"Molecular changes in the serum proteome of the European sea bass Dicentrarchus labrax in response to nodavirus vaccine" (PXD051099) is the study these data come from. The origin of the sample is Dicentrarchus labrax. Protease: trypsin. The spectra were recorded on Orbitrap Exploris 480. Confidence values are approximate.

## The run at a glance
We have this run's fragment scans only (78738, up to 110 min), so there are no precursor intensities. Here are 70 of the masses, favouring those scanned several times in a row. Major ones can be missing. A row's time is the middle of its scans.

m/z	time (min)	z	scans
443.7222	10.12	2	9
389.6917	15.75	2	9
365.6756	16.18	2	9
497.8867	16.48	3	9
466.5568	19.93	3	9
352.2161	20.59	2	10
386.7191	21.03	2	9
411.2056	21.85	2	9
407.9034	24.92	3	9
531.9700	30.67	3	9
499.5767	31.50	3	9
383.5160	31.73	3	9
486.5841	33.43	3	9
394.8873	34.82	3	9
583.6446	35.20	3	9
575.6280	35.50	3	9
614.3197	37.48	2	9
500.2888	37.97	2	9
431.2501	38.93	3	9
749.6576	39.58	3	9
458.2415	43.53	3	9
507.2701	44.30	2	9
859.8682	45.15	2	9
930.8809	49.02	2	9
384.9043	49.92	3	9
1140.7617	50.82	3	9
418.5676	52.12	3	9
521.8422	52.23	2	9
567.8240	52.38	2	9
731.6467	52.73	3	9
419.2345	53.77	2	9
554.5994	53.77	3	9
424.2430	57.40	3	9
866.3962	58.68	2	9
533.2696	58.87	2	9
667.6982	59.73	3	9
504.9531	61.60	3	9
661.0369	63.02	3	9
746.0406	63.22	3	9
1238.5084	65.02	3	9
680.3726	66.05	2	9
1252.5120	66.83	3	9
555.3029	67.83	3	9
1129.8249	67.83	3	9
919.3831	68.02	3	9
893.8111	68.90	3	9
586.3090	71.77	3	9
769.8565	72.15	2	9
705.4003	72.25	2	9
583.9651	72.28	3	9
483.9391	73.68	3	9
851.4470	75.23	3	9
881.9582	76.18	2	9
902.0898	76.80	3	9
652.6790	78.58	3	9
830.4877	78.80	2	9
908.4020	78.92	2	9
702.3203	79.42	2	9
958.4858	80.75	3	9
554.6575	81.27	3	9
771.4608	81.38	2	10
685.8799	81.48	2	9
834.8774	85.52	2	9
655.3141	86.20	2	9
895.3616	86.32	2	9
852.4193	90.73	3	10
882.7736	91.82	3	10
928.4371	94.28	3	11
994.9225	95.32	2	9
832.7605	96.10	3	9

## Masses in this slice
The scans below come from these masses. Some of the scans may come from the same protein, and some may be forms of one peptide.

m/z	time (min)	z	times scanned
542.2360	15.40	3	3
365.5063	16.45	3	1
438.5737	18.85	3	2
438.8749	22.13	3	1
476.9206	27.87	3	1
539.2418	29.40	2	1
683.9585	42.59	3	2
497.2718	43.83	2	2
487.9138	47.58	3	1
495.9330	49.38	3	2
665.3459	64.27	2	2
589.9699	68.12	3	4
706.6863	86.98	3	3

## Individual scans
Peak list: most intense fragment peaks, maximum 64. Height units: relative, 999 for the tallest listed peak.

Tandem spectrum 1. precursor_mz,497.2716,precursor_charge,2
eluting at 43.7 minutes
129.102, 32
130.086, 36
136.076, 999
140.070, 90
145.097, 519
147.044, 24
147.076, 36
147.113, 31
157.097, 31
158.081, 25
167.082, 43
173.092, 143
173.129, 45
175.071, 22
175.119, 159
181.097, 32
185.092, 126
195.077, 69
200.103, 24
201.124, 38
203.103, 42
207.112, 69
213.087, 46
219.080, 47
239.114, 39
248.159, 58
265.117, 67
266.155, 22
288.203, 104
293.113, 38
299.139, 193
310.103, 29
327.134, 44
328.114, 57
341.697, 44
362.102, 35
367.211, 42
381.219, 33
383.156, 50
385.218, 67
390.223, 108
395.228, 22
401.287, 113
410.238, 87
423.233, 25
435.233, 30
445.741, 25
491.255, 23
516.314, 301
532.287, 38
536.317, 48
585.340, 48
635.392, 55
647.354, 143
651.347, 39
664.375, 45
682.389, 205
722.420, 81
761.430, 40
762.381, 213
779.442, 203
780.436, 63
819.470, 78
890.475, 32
What it could be: {"SSPSVLFTR": "90%"}
Assignments: 175.119 (y1), 423.233 (y3), 536.317 (y4), 635.392 (y5), 722.420 (y6), 819.470 (y7), 410.238 (y7++), 175.071 (b2), 147.076 (a2)
Further peaks fit a co-eluting peptide: ETDMDIIR, charge 2, m/z 496.74; its peaks: 288.203 (y2), 401.287 (y3), 516.314 (y4), 647.354 (y5), 762.381 (y6)

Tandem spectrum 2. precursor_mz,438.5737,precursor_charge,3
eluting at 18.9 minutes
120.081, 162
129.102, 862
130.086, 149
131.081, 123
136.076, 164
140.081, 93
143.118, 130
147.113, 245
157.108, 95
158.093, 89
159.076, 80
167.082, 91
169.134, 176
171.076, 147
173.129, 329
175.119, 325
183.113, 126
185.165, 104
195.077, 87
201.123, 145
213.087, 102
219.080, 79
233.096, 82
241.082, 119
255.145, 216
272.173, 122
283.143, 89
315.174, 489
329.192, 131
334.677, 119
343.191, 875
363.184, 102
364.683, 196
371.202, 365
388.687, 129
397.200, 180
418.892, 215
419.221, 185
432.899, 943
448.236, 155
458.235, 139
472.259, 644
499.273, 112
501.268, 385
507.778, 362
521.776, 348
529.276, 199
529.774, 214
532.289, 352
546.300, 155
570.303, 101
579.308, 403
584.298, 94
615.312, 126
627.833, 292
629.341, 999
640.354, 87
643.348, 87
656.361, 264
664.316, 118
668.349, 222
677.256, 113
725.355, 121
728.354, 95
What it could be: {"RVDSARPPYPR": "99%"}
Assignments: 175.119 (y1), 272.173 (y2), 532.289 (y4), 629.341 (y5), 315.174 (y5++), 472.259 (y8++), 529.774 (y9++), 579.308 (y10++), 371.202 (b3), 458.235 (b4), 529.276 (b5), 343.191 (b6++), 521.776 (b9++), 570.303 (b10++), 157.108 (y1-H2O), 158.093 (y1-NH3), 255.145 (y2-NH3), 120.081 (b2-NH3++), 668.349 (b6-NH3), 334.677 (b6-NH3++), 432.899 (prec-NH3+++), 131.081 (internal SA-CO), 159.076 (internal SA), 136.076 (imm(Y))

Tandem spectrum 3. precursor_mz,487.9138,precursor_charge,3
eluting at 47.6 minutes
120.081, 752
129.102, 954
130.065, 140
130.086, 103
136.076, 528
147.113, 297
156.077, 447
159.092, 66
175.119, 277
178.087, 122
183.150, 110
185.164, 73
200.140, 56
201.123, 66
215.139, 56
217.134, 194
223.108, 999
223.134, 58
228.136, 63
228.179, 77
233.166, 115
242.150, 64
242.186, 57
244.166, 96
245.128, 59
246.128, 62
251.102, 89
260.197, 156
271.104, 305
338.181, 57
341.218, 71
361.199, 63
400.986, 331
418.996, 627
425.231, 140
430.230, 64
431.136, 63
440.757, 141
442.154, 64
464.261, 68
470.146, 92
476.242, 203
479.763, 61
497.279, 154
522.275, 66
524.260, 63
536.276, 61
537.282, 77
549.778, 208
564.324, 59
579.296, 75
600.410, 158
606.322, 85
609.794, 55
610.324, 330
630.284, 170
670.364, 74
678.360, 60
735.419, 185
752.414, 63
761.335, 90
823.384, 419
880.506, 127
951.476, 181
What it could be: {"SYIFKGNQYWR": "99%"}
Assignments: 175.119 (y1), 361.199 (y2), 524.260 (y3), 823.384 (y6), 951.476 (y7), 476.242 (y7++), 549.778 (y8++), 606.322 (y9++), 251.102 (b2), 678.360 (b6-H2O), 223.108 (a2), 120.081 (imm(F)), 136.076 (imm(Y)), 159.092 (imm(W))

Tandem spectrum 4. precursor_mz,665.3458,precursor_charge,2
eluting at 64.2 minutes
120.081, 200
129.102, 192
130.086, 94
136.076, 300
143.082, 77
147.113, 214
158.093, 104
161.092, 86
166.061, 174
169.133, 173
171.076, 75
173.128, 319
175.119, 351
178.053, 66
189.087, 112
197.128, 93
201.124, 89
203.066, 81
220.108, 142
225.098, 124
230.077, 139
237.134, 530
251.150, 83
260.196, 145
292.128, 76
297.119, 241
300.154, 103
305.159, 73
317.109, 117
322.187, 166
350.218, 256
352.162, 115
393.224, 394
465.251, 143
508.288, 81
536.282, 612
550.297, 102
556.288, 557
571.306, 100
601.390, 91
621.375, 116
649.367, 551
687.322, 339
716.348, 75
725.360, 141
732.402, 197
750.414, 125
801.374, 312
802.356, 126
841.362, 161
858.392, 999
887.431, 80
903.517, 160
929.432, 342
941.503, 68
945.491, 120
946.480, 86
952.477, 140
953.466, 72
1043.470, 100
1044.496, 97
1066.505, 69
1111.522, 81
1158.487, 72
What it could be: {"STPVQNVYFFK": "90%"}
Assignments: 147.113 (y1), 945.491 (y7), 571.306 (y9++), 189.087 (b2), 129.102 (y1-H2O), 130.086 (y1-NH3), 171.076 (b2-H2O), 161.092 (a2), 120.081 (imm(F)), 136.076 (imm(Y))
Further peaks fit a co-eluting peptide: VHLDAITSDNAGNMYAFR, charge 3, m/z 665.65; its peaks: 175.119 (y1), 237.134 (b2), 322.187 (y2), 350.218 (b3), 393.224 (y3), 536.282 (b5), 556.288 (y4), 649.367 (b6), 750.414 (b7), 801.374 (y6), 858.392 (y7), 929.432 (y8), 952.477 (b9), 1043.470 (y9)

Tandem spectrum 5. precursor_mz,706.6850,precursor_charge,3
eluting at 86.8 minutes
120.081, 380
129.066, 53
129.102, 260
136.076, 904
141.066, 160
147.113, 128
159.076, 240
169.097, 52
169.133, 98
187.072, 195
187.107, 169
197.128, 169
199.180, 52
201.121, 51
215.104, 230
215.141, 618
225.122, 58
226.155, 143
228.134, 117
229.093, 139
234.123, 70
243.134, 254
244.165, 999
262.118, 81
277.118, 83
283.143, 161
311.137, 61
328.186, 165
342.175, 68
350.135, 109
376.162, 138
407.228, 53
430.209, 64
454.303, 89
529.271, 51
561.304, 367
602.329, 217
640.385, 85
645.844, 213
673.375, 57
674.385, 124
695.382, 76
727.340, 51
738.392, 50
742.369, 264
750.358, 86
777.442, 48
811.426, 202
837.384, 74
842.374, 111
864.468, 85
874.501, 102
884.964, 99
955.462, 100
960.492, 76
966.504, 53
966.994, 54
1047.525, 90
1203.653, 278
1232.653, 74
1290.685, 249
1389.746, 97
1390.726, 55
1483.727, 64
What it could be: {"GEYFFELDDKSILPGYPK": "99%"}
Assignments: 147.113 (y1), 244.165 (y2), 407.228 (y3), 561.304 (y5), 674.385 (y6), 874.501 (y8), 1232.653 (y11), 673.375 (y12++), 811.426 (y14++), 884.964 (y15++), 966.504 (y16++), 187.072 (b2), 350.135 (b3), 129.102 (y1-H2O), 226.155 (y2-H2O), 159.076 (a2), 201.121 (internal SI), 215.141 (internal EL-CO), 225.122 (internal EL-H2O), 243.134 (internal EL), 277.118 (internal FE), 283.143 (internal YF-CO), 311.137 (internal YF), 120.081 (imm(F)), 136.076 (imm(Y))

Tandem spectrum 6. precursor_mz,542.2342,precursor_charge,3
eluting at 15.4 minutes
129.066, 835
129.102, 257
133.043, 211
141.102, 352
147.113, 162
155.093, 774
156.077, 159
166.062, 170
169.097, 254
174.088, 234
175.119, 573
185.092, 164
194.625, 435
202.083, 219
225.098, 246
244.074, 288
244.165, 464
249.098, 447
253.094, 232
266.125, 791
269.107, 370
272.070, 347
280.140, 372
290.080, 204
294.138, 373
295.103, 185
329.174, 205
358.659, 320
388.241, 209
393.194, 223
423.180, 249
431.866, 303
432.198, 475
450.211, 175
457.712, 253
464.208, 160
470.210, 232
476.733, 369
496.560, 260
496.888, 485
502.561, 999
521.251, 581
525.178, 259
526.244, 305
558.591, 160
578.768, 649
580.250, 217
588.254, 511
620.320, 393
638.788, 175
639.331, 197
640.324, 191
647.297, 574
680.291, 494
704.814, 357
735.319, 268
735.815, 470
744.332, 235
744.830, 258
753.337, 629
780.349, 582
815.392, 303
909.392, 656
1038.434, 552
What it could be: {"HQPSHEEC(cam)VQMSR": "99%"}
Assignments: 175.119 (y1), 393.194 (y3), 521.251 (y4), 620.320 (y5), 780.349 (y6), 909.392 (y7), 1038.434 (y8), 588.254 (y9++), 680.291 (y11++), 266.125 (b2), 450.211 (b4), 294.138 (b5++), 358.659 (b6++), 423.180 (b7++), 735.319 (y12-H2O++), 735.815 (y12-NH3++), 249.098 (b2-NH3), 432.198 (b4-H2O), 133.043 (imm(C(cam)))

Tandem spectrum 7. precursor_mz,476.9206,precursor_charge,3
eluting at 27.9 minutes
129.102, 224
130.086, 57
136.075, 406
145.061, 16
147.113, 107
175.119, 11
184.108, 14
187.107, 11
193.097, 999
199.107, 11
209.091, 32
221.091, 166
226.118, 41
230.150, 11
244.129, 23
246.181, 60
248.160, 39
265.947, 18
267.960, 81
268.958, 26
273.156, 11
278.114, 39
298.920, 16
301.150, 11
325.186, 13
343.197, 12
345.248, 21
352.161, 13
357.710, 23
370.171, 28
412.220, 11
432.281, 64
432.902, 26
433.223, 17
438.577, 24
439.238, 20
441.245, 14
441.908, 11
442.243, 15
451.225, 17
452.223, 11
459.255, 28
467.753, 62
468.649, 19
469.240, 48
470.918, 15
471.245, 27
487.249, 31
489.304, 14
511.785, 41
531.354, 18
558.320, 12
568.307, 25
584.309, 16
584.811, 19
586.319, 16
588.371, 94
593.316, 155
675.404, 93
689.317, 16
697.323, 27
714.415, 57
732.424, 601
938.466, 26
What it could be: {"DKYYRVDLQTK": "99%"}
Assignments: 147.113 (y1), 248.160 (y2), 489.304 (y4), 511.785 (y8++), 593.316 (y9++), 438.577 (y10+++), 244.129 (b2), 129.102 (y1-H2O), 130.086 (y1-NH3), 230.150 (y2-H2O), 586.319 (y5-H2O), 343.197 (y6-H2O++), 584.309 (y9-H2O++), 226.118 (b2-H2O), 470.918 (prec-H2O+++), 471.245 (prec-NH3+++), 136.075 (imm(Y)), 584.811 (y9-H2O++ isotope)
Further peaks fit a co-eluting peptide: GYGSGVSVVK, charge 2, m/z 476.76; its peaks: 221.091 (b2), 246.181 (y2), 278.114 (b3), 345.248 (y3), 432.281 (y4), 588.371 (y6), 675.404 (y7), 732.424 (y8)

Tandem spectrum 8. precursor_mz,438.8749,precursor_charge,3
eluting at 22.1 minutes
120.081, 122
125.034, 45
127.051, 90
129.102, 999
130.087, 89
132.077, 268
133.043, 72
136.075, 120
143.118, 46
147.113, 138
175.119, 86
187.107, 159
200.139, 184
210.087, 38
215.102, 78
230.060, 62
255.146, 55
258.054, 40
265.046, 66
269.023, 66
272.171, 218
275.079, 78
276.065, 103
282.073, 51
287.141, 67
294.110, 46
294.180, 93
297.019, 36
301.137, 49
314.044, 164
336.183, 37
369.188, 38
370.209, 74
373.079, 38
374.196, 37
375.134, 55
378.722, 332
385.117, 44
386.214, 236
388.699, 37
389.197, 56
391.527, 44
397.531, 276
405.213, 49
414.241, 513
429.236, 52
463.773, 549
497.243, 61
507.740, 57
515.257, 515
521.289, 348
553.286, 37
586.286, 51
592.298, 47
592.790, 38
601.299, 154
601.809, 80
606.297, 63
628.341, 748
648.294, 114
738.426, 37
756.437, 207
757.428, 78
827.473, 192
What it could be: {"GDKYHQYEFK": "90%"}
Assignments: 147.113 (y1), 294.180 (y2), 586.286 (y4), 507.740 (y7++), 301.137 (b5++), 129.102 (y1-H2O), 130.087 (y1-NH3), 405.213 (y3-H2O), 120.081 (imm(F)), 136.075 (imm(Y))
Further peaks fit a co-eluting peptide: NC(cam)DVAKIENPR, charge 3, m/z 439.22; its peaks: 175.119 (y1), 272.171 (y2), 275.079 (b2), 386.214 (y3), 515.257 (y4), 628.341 (y5), 756.437 (y6), 827.473 (y7)

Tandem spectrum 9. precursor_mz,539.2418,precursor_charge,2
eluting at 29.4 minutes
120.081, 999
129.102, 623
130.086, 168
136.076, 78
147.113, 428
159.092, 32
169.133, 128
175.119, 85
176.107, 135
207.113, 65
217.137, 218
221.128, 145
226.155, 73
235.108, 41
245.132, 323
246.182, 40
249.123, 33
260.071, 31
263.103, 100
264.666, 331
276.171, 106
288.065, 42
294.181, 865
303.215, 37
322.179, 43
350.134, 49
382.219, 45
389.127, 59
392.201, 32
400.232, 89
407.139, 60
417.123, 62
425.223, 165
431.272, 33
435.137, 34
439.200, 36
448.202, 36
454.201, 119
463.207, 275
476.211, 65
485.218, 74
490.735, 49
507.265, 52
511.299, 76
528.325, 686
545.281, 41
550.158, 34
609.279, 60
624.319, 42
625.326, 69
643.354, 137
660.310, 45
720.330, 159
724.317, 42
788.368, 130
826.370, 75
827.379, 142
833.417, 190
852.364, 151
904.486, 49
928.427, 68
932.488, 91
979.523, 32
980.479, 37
What it could be: {"C(pyrocam)GSFDPQRK": "70%"}
Assignments: 147.113 (y1), 303.215 (y2), 431.272 (y3), 528.325 (y4), 264.666 (y4++), 643.354 (y5), 322.179 (y5++), 288.065 (b3), 435.137 (b4), 550.158 (b5), 129.102 (y1-H2O), 130.086 (y1-NH3), 511.299 (y4-NH3), 417.123 (b4-H2O), 260.071 (a3), 407.139 (a4), 350.134 (internal SFD), 382.219 (internal PQR), 120.081 (imm(F))

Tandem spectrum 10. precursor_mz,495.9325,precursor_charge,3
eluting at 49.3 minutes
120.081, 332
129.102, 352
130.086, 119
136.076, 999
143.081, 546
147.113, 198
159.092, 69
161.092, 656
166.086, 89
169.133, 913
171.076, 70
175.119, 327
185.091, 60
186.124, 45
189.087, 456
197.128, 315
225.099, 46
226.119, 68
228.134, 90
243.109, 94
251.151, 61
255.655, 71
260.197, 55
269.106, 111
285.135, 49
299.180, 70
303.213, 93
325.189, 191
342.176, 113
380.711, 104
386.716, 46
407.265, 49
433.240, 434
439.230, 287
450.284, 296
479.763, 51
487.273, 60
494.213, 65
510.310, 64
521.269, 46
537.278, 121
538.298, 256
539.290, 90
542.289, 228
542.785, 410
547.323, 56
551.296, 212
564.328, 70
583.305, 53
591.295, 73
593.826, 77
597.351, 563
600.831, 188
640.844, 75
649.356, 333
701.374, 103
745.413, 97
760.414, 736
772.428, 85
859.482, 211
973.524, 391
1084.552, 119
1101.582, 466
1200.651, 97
Relative to scan 4, the neutral mass is about 156.10 Da heavier. Recurring here: scan 4's b2. Moved by the same mass, divided by the ion's charge: that scan's y1 to 303.213 (y2 here), y7 to 1101.582 (y8 here), y9++ to 649.356 (y10++ here).
What it could be: {"STPVQNVYFFKR": "99%"}
Assignments: 175.119 (y1), 303.213 (y2), 450.284 (y3), 597.351 (y4), 299.180 (y4++), 760.414 (y5), 380.711 (y5++), 859.482 (y6), 973.524 (y7), 1101.582 (y8), 551.296 (y8++), 1200.651 (y9), 600.831 (y9++), 649.356 (y10++), 433.240 (y10+++), 189.087 (b2), 1084.552 (y8-NH3), 542.785 (y8-NH3++), 640.844 (y10-NH3++), 171.076 (b2-H2O), 161.092 (a2), 169.133 (internal PV-CO), 197.128 (internal PV), 228.134 (internal VQ), 243.109 (internal QN), 325.189 (internal PVQ), 342.176 (internal VQN), 439.230 (internal PVQN), 538.298 (internal PVQNV), 120.081 (imm(F)), 136.076 (imm(Y))

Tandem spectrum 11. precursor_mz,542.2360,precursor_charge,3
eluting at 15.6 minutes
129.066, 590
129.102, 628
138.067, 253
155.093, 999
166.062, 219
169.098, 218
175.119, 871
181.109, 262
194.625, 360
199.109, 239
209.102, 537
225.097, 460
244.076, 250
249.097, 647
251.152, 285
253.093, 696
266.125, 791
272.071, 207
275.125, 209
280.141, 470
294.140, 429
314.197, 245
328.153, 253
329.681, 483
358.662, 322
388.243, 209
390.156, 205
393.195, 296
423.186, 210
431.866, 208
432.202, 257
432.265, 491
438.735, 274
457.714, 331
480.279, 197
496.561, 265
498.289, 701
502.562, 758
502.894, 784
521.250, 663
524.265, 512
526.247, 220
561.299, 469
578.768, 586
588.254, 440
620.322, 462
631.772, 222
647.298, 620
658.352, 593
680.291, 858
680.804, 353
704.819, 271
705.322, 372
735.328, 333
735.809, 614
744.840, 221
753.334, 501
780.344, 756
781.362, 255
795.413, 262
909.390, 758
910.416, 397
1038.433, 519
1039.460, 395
Same precursor as scan 6 and at about the same time. Recurring here: that scan's y3, y4, y5, y6, y7, y8, y9++ and y11++.
What it could be: {"HQPSHEEC(cam)VQMSR": "99%"}
Assignments: 175.119 (y1), 393.195 (y3), 521.250 (y4), 620.322 (y5), 780.344 (y6), 909.390 (y7), 1038.433 (y8), 588.254 (y9++), 631.772 (y10++), 680.291 (y11++), 266.125 (b2), 294.140 (b5++), 358.662 (b6++), 423.186 (b7++), 735.328 (y12-H2O++), 735.809 (y12-NH3++), 249.097 (b2-NH3), 432.202 (b4-H2O)

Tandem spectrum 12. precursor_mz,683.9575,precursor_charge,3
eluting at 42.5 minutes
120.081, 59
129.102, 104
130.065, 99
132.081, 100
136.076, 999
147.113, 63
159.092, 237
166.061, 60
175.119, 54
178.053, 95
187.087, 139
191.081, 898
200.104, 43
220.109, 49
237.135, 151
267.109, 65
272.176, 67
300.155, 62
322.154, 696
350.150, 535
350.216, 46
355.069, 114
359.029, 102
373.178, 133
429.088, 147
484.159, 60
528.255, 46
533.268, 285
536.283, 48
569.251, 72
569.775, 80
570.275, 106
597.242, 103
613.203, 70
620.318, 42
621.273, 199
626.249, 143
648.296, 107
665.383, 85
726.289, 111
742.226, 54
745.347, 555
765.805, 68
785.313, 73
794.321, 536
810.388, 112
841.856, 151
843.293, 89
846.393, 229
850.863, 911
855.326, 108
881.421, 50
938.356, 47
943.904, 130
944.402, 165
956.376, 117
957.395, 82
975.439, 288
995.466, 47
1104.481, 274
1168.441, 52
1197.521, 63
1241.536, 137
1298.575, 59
What it could be: {"YWLGC(cam)EHEETPDASRAE": "99%"}
Assignments: 533.268 (y5), 648.296 (y6), 745.347 (y7), 373.178 (y7++), 846.393 (y8), 975.439 (y9), 1104.481 (y10), 1241.536 (y11), 621.273 (y11++), 765.805 (y13++), 794.321 (y14++), 850.863 (y15++), 943.904 (y16++), 350.150 (b2), 785.313 (y14-H2O++), 841.856 (y15-H2O++), 322.154 (a2), 267.109 (internal EH), 484.159 (internal GC(cam)EH), 136.076 (imm(Y)), 159.092 (imm(W)), 944.402 (y16++ isotope)

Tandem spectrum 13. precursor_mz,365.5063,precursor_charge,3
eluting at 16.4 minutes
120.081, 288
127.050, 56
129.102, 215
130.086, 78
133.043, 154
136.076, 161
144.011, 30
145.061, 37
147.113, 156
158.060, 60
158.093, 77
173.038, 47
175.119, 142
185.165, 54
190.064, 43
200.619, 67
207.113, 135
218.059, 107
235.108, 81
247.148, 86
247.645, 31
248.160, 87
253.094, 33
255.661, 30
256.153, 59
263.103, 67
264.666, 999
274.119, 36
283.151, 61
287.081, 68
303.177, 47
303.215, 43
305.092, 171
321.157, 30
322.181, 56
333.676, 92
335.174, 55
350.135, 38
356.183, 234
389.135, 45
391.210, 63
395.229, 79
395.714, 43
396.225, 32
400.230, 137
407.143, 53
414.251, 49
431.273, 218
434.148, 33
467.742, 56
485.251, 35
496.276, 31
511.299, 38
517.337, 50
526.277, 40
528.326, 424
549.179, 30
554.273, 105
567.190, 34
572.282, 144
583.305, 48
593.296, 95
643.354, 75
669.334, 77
What it could be: {"C(cam)GSFDPQRK": "99%"}
Assignments: 147.113 (y1), 303.215 (y2), 431.273 (y3), 528.326 (y4), 264.666 (y4++), 643.354 (y5), 322.181 (y5++), 395.714 (y6++), 467.742 (y8++), 218.059 (b2), 305.092 (b3), 567.190 (b5), 129.102 (y1-H2O), 130.086 (y1-NH3), 414.251 (y3-NH3), 511.299 (y4-NH3), 256.153 (y4-NH3++), 287.081 (b3-H2O), 434.148 (b4-H2O), 549.179 (b5-H2O), 133.043 (a1), 190.064 (a2), 127.050 (internal GS-H2O), 145.061 (internal GS), 207.113 (internal SF-CO), 235.108 (internal SF), 263.103 (internal FD), 350.135 (internal SFD), 120.081 (imm(F))

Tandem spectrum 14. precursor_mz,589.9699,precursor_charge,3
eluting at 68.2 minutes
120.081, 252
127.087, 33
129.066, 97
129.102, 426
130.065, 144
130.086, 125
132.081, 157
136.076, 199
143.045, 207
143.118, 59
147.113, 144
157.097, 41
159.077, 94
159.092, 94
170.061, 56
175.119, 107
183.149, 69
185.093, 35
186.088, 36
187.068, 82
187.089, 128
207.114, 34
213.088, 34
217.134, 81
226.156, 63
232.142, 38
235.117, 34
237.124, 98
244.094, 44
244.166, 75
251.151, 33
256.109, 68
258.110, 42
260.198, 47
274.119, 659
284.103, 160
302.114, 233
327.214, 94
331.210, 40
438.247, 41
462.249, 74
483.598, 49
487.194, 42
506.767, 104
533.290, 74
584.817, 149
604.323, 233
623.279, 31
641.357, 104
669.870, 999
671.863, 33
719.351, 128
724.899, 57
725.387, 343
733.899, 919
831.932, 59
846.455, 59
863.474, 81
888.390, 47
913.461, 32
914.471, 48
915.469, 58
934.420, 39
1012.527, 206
What it could be: {"DWQGIRPPVDAAMVGR": "99%"}
Assignments: 175.119 (y1), 232.142 (y2), 331.210 (y3), 462.249 (y4), 533.290 (y5), 604.323 (y6), 719.351 (y7), 915.469 (y9), 1012.527 (y10), 506.767 (y10++), 584.817 (y11++), 641.357 (y12++), 669.870 (y13++), 733.899 (y14++), 302.114 (b2), 487.194 (b4), 724.899 (y14-H2O++), 725.387 (y14-NH3++), 284.103 (b2-H2O), 274.119 (a2), 129.102 (internal VG-CO), 157.097 (internal VG), 186.088 (internal QG), 258.110 (internal DAA), 327.214 (internal GIR), 159.092 (imm(W))

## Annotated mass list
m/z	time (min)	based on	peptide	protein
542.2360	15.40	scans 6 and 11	HQPSHEEC(cam)VQMSR	vtnb
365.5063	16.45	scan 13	C(cam)GSFDPQRK	vtnb
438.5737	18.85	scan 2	RVDSARPPYPR	vtnb
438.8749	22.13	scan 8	GDKYHQYEFK	vtnb
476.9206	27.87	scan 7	DKYYRVDLQTK	vtnb
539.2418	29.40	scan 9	C(pyrocam)GSFDPQRK (uncertain)	vtnb, if the peptide is right
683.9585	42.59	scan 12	YWLGC(cam)EHEETPDASRAE	vtnb
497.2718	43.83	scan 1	SSPSVLFTR	vtnb
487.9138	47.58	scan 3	SYIFKGNQYWR	vtnb
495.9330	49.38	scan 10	STPVQNVYFFKR	vtnb
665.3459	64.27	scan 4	STPVQNVYFFK	vtnb
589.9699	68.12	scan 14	DWQGIRPPVDAAMVGR	vtnb
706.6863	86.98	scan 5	GEYFFELDDKSILPGYPK	vtnb

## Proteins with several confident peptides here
- Scans 1, 2, 3, 4, 5, 6, 7, 8, 10, 11, 12, 13 and 14: 12 peptides of Vitronectin b (vtnb, A0A8C4D8N5). These scans cover residues 28-36, 142-159, 184-194, 241-272, 307-322, 390-423 and 428-444 of its 446 residues. Scan 9 may belong here too.